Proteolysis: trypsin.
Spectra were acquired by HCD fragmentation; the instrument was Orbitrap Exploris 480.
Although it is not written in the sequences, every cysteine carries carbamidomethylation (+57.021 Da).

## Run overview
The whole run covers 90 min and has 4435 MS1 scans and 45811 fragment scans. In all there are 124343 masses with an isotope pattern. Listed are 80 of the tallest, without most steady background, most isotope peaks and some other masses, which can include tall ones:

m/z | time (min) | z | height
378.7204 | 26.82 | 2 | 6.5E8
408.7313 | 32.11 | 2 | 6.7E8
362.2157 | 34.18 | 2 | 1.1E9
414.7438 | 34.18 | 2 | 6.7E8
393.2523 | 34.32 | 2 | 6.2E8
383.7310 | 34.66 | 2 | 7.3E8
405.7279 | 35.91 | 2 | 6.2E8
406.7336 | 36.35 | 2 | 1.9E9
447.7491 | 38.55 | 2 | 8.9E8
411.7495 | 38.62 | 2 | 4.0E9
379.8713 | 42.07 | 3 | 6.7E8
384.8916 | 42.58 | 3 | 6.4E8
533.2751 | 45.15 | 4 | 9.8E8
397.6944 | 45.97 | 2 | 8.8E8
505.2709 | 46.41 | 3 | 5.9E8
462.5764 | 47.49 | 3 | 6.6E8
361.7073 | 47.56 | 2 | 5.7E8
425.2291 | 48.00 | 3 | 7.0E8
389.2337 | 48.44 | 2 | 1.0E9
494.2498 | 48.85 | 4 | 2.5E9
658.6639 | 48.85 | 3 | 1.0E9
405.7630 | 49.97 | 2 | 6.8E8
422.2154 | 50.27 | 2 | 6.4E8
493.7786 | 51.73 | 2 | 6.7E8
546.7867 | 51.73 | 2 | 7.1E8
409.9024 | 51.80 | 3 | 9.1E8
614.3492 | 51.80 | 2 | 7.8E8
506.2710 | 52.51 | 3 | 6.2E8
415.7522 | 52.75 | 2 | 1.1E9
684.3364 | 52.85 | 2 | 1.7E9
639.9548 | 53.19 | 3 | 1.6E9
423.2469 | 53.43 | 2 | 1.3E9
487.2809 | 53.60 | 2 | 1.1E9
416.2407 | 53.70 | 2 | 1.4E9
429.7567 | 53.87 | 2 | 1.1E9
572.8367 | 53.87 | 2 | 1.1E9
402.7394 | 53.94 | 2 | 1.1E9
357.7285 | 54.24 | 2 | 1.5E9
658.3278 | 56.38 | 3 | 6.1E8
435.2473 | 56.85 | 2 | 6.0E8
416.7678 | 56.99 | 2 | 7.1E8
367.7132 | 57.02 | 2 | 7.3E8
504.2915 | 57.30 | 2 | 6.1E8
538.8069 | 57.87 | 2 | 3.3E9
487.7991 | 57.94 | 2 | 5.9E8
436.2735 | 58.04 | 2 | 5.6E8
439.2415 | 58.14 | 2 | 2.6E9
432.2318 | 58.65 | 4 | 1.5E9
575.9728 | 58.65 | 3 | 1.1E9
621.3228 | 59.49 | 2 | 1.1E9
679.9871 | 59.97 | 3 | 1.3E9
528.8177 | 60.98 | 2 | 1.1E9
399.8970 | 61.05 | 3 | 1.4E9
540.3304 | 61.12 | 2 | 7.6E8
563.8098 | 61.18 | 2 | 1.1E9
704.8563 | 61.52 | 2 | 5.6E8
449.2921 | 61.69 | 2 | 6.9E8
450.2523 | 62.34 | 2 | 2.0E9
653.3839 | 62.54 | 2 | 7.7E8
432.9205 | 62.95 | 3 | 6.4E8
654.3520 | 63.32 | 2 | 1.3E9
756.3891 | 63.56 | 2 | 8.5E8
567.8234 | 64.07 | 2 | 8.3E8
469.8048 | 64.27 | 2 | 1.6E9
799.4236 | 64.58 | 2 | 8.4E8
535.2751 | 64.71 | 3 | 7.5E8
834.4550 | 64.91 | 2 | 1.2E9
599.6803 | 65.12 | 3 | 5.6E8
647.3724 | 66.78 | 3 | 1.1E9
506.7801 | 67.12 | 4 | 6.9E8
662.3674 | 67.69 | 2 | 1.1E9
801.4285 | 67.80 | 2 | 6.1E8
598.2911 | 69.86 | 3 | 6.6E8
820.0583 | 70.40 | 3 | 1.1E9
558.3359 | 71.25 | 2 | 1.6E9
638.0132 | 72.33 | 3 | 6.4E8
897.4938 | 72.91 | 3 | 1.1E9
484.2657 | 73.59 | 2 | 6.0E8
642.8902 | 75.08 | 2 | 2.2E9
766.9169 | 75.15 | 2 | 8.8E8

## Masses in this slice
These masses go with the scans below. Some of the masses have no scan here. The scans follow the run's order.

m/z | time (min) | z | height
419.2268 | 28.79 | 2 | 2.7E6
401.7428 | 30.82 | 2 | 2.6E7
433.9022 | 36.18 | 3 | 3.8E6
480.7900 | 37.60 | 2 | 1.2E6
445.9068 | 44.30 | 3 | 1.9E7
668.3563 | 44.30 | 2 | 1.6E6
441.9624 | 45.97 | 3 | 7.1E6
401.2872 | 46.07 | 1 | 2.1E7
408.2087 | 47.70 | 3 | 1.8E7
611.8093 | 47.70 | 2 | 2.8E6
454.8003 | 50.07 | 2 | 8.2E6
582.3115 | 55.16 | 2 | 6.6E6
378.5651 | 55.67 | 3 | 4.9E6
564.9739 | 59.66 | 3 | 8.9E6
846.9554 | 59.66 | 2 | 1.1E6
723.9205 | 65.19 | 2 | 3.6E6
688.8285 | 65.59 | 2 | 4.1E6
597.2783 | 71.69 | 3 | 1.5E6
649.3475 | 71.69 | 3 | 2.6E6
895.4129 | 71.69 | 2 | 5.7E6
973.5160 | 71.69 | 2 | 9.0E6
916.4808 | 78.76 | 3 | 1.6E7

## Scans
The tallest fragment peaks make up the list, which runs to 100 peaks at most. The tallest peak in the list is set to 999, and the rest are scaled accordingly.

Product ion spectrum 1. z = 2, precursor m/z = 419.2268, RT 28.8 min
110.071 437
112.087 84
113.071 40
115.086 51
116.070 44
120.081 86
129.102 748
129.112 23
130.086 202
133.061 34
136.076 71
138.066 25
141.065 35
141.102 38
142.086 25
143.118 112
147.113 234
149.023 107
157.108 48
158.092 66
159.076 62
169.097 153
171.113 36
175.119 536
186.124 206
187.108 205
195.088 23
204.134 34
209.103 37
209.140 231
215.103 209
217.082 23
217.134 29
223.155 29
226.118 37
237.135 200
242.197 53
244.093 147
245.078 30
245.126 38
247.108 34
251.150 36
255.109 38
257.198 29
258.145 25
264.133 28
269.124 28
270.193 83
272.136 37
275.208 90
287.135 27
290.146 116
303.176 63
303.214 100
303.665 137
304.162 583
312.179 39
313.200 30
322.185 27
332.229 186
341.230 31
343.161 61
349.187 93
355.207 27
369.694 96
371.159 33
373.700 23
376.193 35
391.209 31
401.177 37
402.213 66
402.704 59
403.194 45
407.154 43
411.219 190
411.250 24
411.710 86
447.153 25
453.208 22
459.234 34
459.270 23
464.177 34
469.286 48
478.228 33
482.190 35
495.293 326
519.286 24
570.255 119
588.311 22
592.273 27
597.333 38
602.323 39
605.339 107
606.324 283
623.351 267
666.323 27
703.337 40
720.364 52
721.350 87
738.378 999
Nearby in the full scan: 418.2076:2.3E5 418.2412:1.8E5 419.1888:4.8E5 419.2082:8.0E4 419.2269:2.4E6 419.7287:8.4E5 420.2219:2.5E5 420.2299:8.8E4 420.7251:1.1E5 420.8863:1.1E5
Match: VDQYGKK - 99%
Peak labels: 129.10 y(1)-H2O; 130.09 y(1)-NH3; 136.08 immonium Y; 147.11 y(1); 187.11 a(2); 215.10 b(2); 257.20 y(2)-H2O; 275.21 y(2); 303.67 y(5)-NH3++; 312.18 y(5)++; 332.23 y(3); 343.16 b(3); 349.19 internal YGK; 369.69 y(6)++; 407.15 internal DQY; 464.18 internal DQYG; 495.29 y(4); 606.32 y(5)-NH3; 623.35 y(5); 720.36 y(6)-H2O; 721.35 y(6)-NH3; 738.38 y(6)

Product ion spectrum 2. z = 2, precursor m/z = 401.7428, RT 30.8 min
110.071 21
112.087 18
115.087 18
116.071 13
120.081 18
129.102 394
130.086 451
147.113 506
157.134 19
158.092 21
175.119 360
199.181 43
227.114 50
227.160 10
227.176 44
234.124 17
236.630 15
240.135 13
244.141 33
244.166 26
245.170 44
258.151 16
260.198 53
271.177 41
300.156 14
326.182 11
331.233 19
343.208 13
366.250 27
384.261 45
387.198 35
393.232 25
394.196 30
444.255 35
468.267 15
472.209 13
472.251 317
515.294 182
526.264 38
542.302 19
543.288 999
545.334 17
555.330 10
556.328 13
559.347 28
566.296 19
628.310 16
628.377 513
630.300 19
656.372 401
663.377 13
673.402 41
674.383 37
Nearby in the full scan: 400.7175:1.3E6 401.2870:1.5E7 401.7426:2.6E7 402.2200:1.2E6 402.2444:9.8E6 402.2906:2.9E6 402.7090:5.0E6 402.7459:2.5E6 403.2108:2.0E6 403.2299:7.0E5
Match: SRVEAIK - 95%
Peak labels: 112.09 immonium R-NH3; 129.10 y(1)-H2O; 130.09 y(1)-NH3; 147.11 y(1); 227.11 b(2)-NH3; 236.63 b(4)++; 244.14 b(2); 260.20 y(2); 300.16 internal VEA; 326.18 b(3)-NH3; 331.23 y(3); 343.21 b(3); 393.23 precursor-NH3++; 444.26 a(4); 472.25 b(4); 515.29 a(5); 526.26 b(5)-NH3; 543.29 b(5); 559.35 y(5); 628.38 a(6); 656.37 b(6)

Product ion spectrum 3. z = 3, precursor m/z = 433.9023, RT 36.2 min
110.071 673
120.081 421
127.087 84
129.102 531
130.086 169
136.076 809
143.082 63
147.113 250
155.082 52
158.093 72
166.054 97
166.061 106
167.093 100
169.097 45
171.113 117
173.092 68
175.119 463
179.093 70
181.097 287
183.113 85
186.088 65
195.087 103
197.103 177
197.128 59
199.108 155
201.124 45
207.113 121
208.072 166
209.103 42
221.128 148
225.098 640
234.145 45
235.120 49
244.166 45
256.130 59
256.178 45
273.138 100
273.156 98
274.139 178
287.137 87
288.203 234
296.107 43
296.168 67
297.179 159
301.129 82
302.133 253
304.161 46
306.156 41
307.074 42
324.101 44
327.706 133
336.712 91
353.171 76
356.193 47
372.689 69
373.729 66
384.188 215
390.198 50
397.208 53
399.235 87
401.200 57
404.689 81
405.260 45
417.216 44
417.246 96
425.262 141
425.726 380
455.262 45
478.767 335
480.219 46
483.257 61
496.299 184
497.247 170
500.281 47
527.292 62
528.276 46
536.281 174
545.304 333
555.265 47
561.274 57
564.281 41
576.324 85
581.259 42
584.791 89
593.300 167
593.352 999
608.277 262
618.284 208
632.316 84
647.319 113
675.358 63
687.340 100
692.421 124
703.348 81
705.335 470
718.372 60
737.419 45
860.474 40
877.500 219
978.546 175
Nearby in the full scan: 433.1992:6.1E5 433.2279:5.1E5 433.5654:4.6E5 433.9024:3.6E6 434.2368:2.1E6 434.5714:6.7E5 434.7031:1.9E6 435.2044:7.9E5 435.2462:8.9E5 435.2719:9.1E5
Match: SHPTGQVPAHLR - 99%
Peak labels: 110.07 immonium H; 158.09 y(1)-NH3; 175.12 y(1); 197.10 a(2); 225.10 b(2); 256.13 internal PTG; 287.14 internal TGQ; 288.20 y(2); 297.18 y(5)++; 306.16 internal PAH; 384.19 internal PTGQ; 425.26 y(3); 480.22 b(5); 483.26 internal PTGQV; 496.30 y(4); 576.32 y(5)-NH3; 593.35 y(5); 608.28 b(6); 692.42 y(6); 860.47 y(8)-NH3; 877.50 y(8); 978.55 y(9)

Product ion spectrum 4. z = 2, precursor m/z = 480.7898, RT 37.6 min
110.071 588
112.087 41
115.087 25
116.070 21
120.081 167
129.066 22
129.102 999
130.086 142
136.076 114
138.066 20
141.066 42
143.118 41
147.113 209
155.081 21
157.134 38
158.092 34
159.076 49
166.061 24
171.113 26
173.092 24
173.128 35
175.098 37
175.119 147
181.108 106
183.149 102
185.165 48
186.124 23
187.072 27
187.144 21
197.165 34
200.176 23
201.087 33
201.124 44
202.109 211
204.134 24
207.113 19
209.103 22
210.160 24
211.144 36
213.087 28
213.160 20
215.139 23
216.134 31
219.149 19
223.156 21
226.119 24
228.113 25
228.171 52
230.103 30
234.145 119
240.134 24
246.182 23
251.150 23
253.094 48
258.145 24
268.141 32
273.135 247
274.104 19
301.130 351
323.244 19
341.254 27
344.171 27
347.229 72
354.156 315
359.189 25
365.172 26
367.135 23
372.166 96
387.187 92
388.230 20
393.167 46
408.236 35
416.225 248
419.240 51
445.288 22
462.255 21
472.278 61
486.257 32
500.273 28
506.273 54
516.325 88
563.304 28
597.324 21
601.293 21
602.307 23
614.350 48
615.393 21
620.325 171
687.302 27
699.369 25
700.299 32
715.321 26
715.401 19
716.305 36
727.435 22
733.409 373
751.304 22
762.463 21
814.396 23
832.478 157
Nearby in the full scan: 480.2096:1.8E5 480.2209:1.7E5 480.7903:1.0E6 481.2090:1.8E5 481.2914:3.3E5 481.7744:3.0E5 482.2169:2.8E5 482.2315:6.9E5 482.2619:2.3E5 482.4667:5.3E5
Match: KVIGTDISK - 99%
Peak labels: 129.10 y(1)-H2O; 130.09 y(1)-NH3; 147.11 y(1); 200.18 a(2); 210.16 b(2)-H2O; 211.14 b(2)-NH3; 216.13 y(2)-H2O; 228.17 b(2); 234.15 y(2); 274.10 internal GTD; 323.24 b(3)-H2O; 341.25 b(3); 347.23 y(3); 387.19 internal IGTD; 462.26 y(4); 472.28 precursor-NH3++; 563.30 y(5); 597.32 b(6)-NH3; 614.35 b(6); 620.33 y(6); 715.40 y(7)-H2O; 727.44 b(7); 733.41 y(7); 832.48 y(8)

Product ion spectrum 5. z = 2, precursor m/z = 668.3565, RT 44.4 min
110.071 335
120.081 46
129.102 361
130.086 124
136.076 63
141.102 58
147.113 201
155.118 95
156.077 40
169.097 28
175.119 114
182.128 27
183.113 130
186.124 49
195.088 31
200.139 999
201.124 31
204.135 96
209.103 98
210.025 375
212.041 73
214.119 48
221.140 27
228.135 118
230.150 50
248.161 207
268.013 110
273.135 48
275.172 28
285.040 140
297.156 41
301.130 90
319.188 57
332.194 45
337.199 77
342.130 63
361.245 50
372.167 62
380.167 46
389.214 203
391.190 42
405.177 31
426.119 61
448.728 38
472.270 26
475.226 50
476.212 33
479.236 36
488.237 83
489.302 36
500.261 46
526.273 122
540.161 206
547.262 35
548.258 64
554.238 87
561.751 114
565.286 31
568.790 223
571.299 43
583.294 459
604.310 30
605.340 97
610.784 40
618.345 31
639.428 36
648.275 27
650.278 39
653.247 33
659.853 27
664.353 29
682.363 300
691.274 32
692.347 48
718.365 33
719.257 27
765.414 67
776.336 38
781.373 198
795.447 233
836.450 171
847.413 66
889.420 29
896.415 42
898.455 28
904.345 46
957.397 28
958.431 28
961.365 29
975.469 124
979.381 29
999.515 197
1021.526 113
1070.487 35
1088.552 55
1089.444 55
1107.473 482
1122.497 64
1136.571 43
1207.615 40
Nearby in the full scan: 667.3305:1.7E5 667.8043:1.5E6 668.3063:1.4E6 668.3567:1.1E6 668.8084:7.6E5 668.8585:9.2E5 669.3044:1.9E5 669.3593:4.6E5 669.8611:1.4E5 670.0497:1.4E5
Match: KAHYAFEQITK - 99%
Peak labels: 110.07 immonium H; 120.08 immonium F; 129.10 y(1)-H2O; 130.09 y(1)-NH3; 136.08 immonium Y; 147.11 y(1); 182.13 b(2)-H2O; 183.11 b(2)-NH3; 200.14 b(2); 230.15 y(2)-H2O; 248.16 y(2); 319.19 b(3)-H2O; 337.20 b(3); 361.25 y(3); 372.17 internal AHY; 405.18 internal FEQ; 472.27 a(4); 476.21 internal AFEQ; 479.24 b(8)-H2O++; 488.24 b(8)++; 489.30 y(4); 500.26 b(4); 568.79 y(9)++; 571.30 b(5); 604.31 y(10)++; 618.35 y(5); 718.37 b(6); 765.41 y(6); 836.45 y(7); 847.41 b(7); 975.47 b(8); 999.52 y(8); 1088.55 b(9); 1136.57 y(9); 1207.62 y(10)

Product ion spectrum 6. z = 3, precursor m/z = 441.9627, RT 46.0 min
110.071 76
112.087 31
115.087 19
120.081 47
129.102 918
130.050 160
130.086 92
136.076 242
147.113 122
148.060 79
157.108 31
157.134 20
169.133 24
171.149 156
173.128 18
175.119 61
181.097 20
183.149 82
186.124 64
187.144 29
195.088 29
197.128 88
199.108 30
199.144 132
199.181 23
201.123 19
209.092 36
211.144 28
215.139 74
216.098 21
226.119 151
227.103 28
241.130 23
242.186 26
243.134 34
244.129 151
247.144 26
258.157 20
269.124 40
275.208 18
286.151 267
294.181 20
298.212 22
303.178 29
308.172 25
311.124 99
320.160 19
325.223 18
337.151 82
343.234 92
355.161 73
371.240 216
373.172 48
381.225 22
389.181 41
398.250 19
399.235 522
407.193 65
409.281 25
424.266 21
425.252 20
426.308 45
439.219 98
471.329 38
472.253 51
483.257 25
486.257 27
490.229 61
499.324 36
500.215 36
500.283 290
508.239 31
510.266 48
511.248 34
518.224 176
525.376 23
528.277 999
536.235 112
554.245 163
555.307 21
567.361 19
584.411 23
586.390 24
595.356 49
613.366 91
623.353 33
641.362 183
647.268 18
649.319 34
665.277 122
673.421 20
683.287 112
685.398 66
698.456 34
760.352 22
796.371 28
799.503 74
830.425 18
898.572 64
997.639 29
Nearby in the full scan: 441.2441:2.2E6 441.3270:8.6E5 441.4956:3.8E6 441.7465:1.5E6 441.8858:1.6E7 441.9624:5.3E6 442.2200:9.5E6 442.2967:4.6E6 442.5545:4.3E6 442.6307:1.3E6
Match: KVVVVTNLKPVK - 90%
Peak labels: 129.10 y(1)-H2O; 130.09 y(1)-NH3; 147.11 y(1); 211.14 b(2)-NH3; 325.22 y(3)-H2O; 343.23 y(3); 409.28 b(4)-NH3; 426.31 b(4); 471.33 y(4); 499.32 y(9)++; 525.38 b(5); 584.41 y(5); 698.46 y(6); 799.50 y(7); 898.57 y(8); 997.64 y(9)

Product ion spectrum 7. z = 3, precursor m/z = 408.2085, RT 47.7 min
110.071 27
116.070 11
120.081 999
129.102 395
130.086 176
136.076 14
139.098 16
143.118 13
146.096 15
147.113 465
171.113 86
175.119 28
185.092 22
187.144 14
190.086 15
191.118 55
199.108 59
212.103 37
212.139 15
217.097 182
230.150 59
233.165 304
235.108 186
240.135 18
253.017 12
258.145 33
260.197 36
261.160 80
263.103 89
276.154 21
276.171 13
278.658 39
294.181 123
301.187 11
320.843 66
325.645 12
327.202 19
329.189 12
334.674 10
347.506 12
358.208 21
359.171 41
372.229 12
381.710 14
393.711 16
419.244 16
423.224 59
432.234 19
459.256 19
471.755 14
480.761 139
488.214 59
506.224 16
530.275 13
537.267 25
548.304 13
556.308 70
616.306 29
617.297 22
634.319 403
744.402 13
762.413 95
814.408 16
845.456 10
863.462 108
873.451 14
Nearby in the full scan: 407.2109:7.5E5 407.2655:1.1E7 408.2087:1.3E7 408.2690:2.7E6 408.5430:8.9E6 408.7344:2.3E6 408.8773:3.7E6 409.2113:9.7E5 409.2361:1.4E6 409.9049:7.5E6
Match: FDPTKPNFEK - 99%
Peak labels: 120.08 immonium F; 129.10 y(1)-H2O; 130.09 y(1)-NH3; 147.11 y(1); 171.11 internal PT-CO; 199.11 internal PT; 212.10 internal PN; 212.14 internal TK-H2O; 230.15 internal TK; 235.11 a(2); 258.15 y(2)-H2O; 263.10 b(2); 276.15 y(2); 320.84 y(8)+++; 327.20 internal PTK; 334.67 b(6)-H2O++; 359.17 internal PNF; 381.71 y(6)++; 423.22 y(3); 432.23 y(7)++; 471.76 y(8)-H2O++; 480.76 y(8)++; 488.21 internal PNFE; 537.27 y(4); 616.31 y(5)-H2O; 617.30 y(5)-NH3; 634.32 y(5); 744.40 y(6)-H2O; 762.41 y(6); 845.46 y(7)-H2O; 863.46 y(7)

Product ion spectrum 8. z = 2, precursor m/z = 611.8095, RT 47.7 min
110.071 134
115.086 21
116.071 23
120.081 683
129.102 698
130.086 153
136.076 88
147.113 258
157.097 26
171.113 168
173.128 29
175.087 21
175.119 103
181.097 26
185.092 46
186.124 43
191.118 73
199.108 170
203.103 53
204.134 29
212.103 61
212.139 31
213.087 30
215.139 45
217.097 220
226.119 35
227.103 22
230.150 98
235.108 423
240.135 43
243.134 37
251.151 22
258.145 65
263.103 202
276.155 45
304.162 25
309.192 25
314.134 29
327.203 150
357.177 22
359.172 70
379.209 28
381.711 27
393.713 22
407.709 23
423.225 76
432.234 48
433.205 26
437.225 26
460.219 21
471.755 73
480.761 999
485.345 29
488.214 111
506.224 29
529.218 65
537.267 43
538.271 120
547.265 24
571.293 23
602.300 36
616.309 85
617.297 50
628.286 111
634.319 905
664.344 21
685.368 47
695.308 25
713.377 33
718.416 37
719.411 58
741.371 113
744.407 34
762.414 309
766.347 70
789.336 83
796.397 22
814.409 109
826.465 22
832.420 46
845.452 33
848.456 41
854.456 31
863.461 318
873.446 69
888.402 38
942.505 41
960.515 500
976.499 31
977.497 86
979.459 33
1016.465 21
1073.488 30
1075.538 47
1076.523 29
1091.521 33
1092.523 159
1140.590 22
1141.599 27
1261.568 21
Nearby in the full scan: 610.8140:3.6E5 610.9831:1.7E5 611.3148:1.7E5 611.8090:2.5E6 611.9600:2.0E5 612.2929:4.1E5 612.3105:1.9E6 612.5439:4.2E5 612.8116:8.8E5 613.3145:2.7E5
The same neutral mass as scan 7, in a different charge state and at about the same time. The peaks in common include that scan's y(3), y(4), y(5), y(6), y(6)++, y(7), y(7)++ and y(8)++.
Match: FDPTKPNFEK - 99%
Peak labels: 120.08 immonium F; 129.10 y(1)-H2O; 130.09 y(1)-NH3; 147.11 y(1); 171.11 internal PT-CO; 181.10 internal PT-H2O; 185.09 internal DP-CO; 199.11 internal PT; 212.10 internal PN; 212.14 internal TK-H2O; 213.09 internal DP; 230.15 internal TK; 235.11 a(2); 258.15 y(2)-H2O; 263.10 b(2); 276.16 y(2); 309.19 internal PTK-H2O; 314.13 internal DPT; 327.20 internal PTK; 359.17 internal PNF; 381.71 y(6)++; 423.23 y(3); 432.23 y(7)++; 471.76 y(8)-H2O++; 480.76 y(8)++; 488.21 internal PNFE; 537.27 y(4); 538.27 y(9)++; 571.29 b(5)-H2O; 616.31 y(5)-H2O; 617.30 y(5)-NH3; 634.32 y(5); 685.37 internal PTKPNF; 744.41 y(6)-H2O; 762.41 y(6); 845.45 y(7)-H2O; 863.46 y(7); 942.51 y(8)-H2O; 960.52 y(8); 1075.54 y(9)

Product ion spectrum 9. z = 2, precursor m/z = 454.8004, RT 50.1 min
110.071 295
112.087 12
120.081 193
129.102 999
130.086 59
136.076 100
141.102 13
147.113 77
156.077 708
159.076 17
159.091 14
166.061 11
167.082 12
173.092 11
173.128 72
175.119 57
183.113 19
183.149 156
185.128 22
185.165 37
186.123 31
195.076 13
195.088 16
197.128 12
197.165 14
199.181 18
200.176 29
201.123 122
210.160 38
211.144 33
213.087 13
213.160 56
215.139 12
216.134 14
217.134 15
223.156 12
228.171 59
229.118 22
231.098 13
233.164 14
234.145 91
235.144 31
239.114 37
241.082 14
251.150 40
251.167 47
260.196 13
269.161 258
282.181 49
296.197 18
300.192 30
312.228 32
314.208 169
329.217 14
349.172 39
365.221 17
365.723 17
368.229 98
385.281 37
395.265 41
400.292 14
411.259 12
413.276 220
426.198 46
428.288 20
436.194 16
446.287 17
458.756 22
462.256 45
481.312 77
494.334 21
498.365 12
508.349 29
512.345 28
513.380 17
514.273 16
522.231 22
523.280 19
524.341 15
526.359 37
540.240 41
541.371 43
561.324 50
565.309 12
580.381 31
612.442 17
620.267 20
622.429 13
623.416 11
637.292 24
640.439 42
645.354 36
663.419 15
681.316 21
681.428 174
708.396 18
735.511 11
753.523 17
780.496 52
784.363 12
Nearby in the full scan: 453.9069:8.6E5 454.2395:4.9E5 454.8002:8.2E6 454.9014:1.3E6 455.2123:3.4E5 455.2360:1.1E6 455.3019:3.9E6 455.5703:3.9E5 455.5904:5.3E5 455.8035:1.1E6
Match: KVTVIVLH - 99%
Peak labels: 110.07 immonium H; 156.08 y(1); 200.18 a(2); 210.16 b(2)-H2O; 211.14 b(2)-NH3; 228.17 b(2); 251.15 y(2)-H2O; 269.16 y(2); 282.18 internal VTV-H2O; 296.20 internal TVI-H2O; 300.19 internal VTV; 312.23 internal VIV; 314.21 internal TVI; 329.22 b(3); 368.23 y(3); 400.29 a(4); 411.26 b(4)-NH3; 413.28 internal VTVI; 428.29 b(4); 446.29 precursor-NH3++; 481.31 y(4); 524.34 b(5)-NH3; 541.37 b(5); 580.38 y(5); 612.44 a(6); 622.43 b(6)-H2O; 623.42 b(6)-NH3; 640.44 b(6); 663.42 y(6)-H2O; 681.43 y(6); 735.51 b(7)-H2O; 753.52 b(7); 780.50 y(7)

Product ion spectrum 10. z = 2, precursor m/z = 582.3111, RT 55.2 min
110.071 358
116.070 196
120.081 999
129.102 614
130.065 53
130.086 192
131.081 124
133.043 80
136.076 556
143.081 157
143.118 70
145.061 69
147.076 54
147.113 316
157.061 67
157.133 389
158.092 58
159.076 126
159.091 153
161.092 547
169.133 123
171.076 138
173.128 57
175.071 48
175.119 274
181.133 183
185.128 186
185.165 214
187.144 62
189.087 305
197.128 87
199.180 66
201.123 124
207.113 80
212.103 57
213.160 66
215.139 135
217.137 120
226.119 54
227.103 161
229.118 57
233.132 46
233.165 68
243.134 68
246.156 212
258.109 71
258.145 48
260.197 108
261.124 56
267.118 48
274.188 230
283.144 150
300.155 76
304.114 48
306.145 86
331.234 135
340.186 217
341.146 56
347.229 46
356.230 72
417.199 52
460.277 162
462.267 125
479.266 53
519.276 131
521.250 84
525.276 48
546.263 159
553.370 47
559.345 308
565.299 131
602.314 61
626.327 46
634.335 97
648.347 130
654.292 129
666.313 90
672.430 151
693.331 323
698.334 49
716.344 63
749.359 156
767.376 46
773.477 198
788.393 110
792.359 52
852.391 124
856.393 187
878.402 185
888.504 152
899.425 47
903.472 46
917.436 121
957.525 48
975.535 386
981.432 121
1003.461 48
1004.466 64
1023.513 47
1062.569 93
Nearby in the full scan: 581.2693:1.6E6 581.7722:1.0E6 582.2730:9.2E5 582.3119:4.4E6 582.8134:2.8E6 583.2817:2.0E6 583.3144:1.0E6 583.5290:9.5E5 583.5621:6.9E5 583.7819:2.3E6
Match: TSSDTIVEALK - 99%
Peak labels: 129.10 y(1)-H2O; 130.09 y(1)-NH3; 147.11 y(1); 161.09 a(2); 171.08 b(2)-H2O; 189.09 b(2); 258.11 b(3)-H2O; 260.20 y(2); 300.16 internal VEA; 304.11 internal SDT; 331.23 y(3); 417.20 internal SDTI; 460.28 y(4); 479.27 y(9)-H2O++; 559.35 y(5); 672.43 y(6); 773.48 y(7); 888.50 y(8); 957.53 y(9)-H2O; 975.54 y(9); 1062.57 y(10)

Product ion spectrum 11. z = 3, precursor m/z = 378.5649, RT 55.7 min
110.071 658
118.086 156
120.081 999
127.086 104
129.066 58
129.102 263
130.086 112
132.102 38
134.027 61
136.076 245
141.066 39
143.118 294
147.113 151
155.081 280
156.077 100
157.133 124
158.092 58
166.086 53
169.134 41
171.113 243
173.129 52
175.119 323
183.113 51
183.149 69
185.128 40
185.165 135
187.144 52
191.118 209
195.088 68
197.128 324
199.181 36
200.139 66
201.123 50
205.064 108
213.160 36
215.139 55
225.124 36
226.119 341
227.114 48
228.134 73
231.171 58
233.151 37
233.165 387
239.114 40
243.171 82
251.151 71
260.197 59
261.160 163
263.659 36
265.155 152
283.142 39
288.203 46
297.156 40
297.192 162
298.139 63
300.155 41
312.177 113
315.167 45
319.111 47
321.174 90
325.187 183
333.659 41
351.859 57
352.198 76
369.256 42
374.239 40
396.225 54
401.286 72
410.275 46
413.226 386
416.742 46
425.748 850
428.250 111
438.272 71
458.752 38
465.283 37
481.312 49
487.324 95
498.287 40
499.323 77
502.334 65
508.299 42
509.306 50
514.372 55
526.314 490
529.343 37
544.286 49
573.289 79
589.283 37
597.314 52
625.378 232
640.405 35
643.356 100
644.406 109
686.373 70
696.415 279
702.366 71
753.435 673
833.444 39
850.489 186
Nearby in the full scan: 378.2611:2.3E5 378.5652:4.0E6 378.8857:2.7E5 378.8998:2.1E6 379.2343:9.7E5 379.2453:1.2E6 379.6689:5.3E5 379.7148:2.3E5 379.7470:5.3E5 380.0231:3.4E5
Match: IGLPGAVLTHR - 99%
Peak labels: 110.07 immonium H; 143.12 a(2); 158.09 y(1)-NH3; 171.11 b(2); 175.12 y(1); 226.12 internal PGA; 228.13 internal GAV; 263.66 y(4)++; 312.18 y(2); 325.19 internal GLPG; 352.20 internal LTH; 410.28 a(5); 413.23 y(3); 416.74 y(8)-H2O++; 425.75 y(8)++; 438.27 b(5); 481.31 a(6); 508.30 y(4)-H2O; 509.31 b(6); 526.31 y(4); 625.38 y(5); 696.42 y(6); 753.44 y(7); 850.49 y(8)

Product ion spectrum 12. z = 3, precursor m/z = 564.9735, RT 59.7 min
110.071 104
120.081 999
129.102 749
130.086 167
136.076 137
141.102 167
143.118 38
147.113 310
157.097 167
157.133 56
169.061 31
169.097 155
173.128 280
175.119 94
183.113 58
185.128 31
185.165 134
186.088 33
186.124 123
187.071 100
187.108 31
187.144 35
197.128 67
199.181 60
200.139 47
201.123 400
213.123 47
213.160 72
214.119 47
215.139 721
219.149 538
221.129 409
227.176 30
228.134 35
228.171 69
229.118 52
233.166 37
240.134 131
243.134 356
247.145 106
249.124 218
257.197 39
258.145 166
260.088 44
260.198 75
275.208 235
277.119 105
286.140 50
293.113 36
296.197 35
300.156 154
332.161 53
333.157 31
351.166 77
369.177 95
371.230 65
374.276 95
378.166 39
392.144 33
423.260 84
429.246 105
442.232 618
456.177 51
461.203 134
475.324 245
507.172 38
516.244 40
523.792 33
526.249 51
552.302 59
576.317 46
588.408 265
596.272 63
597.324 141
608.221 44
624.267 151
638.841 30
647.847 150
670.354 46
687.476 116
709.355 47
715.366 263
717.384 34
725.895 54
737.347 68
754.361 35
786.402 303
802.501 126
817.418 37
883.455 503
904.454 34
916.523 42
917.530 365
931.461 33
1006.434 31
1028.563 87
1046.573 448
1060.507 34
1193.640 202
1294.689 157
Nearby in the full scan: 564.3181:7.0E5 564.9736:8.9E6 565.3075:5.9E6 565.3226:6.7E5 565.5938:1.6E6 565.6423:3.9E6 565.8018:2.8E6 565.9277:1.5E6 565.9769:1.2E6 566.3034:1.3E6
Match: LEGVTFEDDVLTVKK - 99%
Peak labels: 120.08 immonium F; 129.10 y(1)-H2O; 130.09 y(1)-NH3; 147.11 y(1); 215.14 a(2); 240.13 internal GVT-H2O; 243.13 b(2); 257.20 y(2)-H2O; 258.15 internal GVT; 275.21 y(2); 286.14 internal EGV; 300.16 b(3); 374.28 y(3); 378.17 internal TFE; 392.14 internal FED; 475.32 y(4); 507.17 internal FEDD; 523.79 y(9)++; 588.41 y(5); 597.32 y(10)++; 638.84 y(11)-H2O++; 647.85 y(11)++; 687.48 y(6); 717.38 y(13)-NH3++; 725.90 y(13)++; 802.50 y(7); 917.53 y(8); 1006.43 b(9); 1028.56 y(9)-H2O; 1046.57 y(9); 1193.64 y(10); 1294.69 y(11)

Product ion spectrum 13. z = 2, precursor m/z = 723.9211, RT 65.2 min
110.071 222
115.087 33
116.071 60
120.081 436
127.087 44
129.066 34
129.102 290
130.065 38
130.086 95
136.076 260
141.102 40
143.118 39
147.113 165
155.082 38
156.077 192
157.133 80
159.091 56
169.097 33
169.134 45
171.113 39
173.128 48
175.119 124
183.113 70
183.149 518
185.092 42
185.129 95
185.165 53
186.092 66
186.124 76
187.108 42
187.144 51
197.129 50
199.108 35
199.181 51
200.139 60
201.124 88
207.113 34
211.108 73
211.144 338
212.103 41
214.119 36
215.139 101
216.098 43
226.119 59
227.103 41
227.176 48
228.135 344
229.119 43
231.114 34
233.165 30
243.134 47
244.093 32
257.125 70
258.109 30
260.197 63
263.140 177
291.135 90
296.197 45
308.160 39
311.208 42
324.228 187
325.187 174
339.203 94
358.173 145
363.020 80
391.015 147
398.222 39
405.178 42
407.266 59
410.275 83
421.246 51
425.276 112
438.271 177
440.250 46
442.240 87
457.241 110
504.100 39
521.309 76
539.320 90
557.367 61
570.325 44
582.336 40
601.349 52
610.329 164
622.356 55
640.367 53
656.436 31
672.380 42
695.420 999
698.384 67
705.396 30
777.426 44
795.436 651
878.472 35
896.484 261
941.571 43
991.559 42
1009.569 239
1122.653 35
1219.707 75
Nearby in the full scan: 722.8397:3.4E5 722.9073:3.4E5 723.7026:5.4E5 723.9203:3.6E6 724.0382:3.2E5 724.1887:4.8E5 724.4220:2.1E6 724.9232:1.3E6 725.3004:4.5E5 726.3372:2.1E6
Match: INPILTPGAIVTTH - 99%
Peak labels: 110.07 immonium H; 156.08 y(1); 200.14 a(2); 211.11 b(2)-NH3; 226.12 internal PGA; 228.14 b(2); 257.13 y(2); 308.16 b(3)-NH3; 324.23 internal PIL; 325.19 b(3); 339.20 internal PGAI; 358.17 y(3); 398.22 y(8)++; 410.28 a(4); 421.25 b(4)-NH3; 425.28 internal PILT; 438.27 b(4); 457.24 y(4); 539.32 internal PGAIVT; 570.33 y(5); 601.35 y(12)-H2O++; 698.38 y(7); 777.43 y(8)-H2O; 795.44 y(8); 878.47 y(9)-H2O; 896.48 y(9); 991.56 y(10)-H2O; 1009.57 y(10); 1122.65 y(11); 1219.71 y(12)

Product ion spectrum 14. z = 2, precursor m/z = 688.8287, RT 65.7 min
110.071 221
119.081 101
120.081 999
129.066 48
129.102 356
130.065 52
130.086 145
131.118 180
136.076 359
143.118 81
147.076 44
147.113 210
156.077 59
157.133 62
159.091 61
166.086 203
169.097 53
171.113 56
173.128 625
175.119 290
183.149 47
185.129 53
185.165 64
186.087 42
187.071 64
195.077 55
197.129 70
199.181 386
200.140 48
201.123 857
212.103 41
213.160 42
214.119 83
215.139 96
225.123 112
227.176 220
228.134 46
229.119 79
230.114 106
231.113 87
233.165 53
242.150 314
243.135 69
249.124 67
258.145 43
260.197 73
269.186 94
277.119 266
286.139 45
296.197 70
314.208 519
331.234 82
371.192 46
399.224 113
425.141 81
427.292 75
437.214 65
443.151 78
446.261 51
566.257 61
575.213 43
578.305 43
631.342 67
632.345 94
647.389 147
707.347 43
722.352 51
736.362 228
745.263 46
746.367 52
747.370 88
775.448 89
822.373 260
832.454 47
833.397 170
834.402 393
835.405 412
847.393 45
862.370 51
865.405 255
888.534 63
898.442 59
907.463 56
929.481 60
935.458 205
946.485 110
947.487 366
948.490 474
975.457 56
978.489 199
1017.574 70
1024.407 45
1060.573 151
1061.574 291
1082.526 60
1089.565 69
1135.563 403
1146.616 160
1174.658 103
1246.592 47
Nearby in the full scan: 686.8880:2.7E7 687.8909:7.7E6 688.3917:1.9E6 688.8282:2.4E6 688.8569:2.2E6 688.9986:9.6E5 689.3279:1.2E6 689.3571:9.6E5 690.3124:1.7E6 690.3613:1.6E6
Match: VNVQHEDIFEF - 85%
Peak labels: 110.07 immonium H; 120.08 immonium F; 166.09 y(1); 214.12 b(2); 277.12 y(2)-H2O; 578.31 b(5); 707.35 b(6); 822.37 b(7); 907.46 a(8); 935.46 b(8); 1082.53 b(9)

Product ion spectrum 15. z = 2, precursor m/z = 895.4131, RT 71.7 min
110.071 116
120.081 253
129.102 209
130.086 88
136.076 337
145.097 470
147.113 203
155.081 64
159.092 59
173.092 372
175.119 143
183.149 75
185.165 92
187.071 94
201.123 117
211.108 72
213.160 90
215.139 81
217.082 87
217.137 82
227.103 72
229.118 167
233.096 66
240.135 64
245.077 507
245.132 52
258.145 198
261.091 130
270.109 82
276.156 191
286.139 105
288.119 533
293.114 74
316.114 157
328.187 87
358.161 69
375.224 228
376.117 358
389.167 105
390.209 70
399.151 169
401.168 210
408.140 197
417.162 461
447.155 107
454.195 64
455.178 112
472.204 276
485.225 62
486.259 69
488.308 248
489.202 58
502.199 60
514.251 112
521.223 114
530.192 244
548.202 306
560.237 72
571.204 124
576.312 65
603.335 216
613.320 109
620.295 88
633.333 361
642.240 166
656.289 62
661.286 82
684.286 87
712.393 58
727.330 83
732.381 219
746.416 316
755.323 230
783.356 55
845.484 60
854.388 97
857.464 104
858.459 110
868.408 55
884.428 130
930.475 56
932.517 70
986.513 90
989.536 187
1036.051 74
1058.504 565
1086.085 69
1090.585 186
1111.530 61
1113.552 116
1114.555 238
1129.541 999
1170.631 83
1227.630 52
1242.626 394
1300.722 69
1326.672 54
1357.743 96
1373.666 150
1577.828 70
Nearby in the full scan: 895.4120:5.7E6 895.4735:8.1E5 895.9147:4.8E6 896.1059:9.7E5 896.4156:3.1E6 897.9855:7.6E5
Match: TADEMIAYYEDLVEK - 99%
Peak labels: 129.10 y(1)-H2O; 130.09 y(1)-NH3; 136.08 immonium Y; 145.10 a(2); 147.11 y(1); 155.08 b(2)-H2O; 173.09 b(2); 185.17 internal LV-CO; 187.07 internal AD; 201.12 internal DL-CO; 213.16 internal LV; 217.08 internal DE-CO; 217.14 internal MI-CO; 229.12 internal DL; 233.10 internal EM-CO; 245.08 internal DE; 245.13 internal MI; 258.15 y(2)-H2O; 261.09 internal EM; 270.11 b(3)-H2O; 276.16 y(2); 288.12 b(3); 293.11 internal YE; 316.11 internal ADE; 328.19 internal DLV; 358.16 internal EDL; 375.22 y(3); 376.12 internal DEM; 389.17 a(4); 399.15 b(4)-H2O; 408.14 internal YED; 417.16 b(4); 447.16 internal ADEM; 488.31 y(4); 489.20 internal DEMI; 521.22 internal YEDL; 530.19 b(5)-H2O; 548.20 b(5); 571.20 internal YYED; 603.34 y(5); 661.29 b(6); 732.38 y(6); 1058.50 y(8); 1111.53 y(9)-H2O; 1129.54 y(9); 1242.63 y(10); 1373.67 y(11)
Looks chimeric with: DGIDLVVIGSHGYGPITGSVLGSVSQR/3 at m/z 895.14, with 175.12 y(1); 286.14 b(3); 390.21 y(3); 401.17 b(4); 514.25 b(5); 576.31 y(5); 613.32 b(6); 633.33 y(6); 712.39 b(7); 746.42 y(7); 845.48 y(8); 932.52 y(9); 989.54 y(10); 1090.59 y(11); 1300.72 y(13); 1326.67 b(13); 1357.74 y(14); 1577.83 y(16)

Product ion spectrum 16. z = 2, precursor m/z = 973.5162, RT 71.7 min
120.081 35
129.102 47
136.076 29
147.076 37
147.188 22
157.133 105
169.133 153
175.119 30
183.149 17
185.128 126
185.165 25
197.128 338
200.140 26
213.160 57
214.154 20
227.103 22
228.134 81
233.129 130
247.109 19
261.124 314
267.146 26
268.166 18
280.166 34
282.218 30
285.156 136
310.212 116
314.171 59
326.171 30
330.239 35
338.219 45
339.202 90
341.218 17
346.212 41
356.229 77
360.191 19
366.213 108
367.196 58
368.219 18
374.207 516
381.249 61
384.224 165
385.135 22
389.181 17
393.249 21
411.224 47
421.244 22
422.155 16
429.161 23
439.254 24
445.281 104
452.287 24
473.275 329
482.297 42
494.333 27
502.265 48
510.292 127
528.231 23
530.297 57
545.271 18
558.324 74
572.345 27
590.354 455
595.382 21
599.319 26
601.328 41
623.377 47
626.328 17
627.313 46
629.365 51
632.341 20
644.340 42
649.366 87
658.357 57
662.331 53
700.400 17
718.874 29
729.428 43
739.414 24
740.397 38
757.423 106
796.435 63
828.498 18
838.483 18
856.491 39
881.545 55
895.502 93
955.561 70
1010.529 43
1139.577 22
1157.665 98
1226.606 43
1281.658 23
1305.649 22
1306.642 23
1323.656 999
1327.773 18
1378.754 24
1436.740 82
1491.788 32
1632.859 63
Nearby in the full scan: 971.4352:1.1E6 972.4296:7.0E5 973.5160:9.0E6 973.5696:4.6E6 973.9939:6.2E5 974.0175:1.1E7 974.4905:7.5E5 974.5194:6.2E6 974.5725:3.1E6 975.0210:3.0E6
Match: ALEPVIPSEDVFPYTIR - 99%
Peak labels: 120.08 immonium F; 136.08 immonium Y; 157.13 a(2); 175.12 y(1); 185.13 b(2); 310.21 internal PVI; 314.17 b(3); 326.17 internal EPV; 411.22 b(4); 429.16 internal PSED; 439.25 internal LEPV; 482.30 a(5); 510.29 b(5); 528.23 internal PSEDV; 595.38 a(6); 623.38 b(6); 632.34 y(5)-NH3; 649.37 y(5); 662.33 y(11)++; 718.87 y(12)++; 796.44 y(6); 895.50 y(7); 1010.53 y(8); 1139.58 y(9); 1226.61 y(10); 1305.65 y(11)-H2O; 1306.64 y(11)-H2O M+1; 1323.66 y(11); 1436.74 y(12); 1632.86 y(14)

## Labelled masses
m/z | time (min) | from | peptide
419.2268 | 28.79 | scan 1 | VDQYGKK
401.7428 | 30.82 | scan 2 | SRVEAIK
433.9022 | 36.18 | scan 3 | SHPTGQVPAHLR
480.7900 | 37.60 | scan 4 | KVIGTDISK
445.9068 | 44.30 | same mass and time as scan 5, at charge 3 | KAHYAFEQITK
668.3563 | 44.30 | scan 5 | KAHYAFEQITK
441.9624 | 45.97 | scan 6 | KVVVVTNLKPVK
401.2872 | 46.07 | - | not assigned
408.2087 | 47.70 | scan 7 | FDPTKPNFEK
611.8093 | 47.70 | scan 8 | FDPTKPNFEK
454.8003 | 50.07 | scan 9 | KVTVIVLH
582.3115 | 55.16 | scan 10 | TSSDTIVEALK
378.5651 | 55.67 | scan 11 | IGLPGAVLTHR
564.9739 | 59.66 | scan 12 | LEGVTFEDDVLTVKK
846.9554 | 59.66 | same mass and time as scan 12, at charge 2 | LEGVTFEDDVLTVKK
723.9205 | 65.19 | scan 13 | INPILTPGAIVTTH
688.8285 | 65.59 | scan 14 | VNVQHEDIFEF
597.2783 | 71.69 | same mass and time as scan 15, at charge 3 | TADEMIAYYEDLVEK
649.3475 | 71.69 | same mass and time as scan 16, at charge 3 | ALEPVIPSEDVFPYTIR
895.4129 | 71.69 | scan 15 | TADEMIAYYEDLVEK
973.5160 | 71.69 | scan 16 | ALEPVIPSEDVFPYTIR
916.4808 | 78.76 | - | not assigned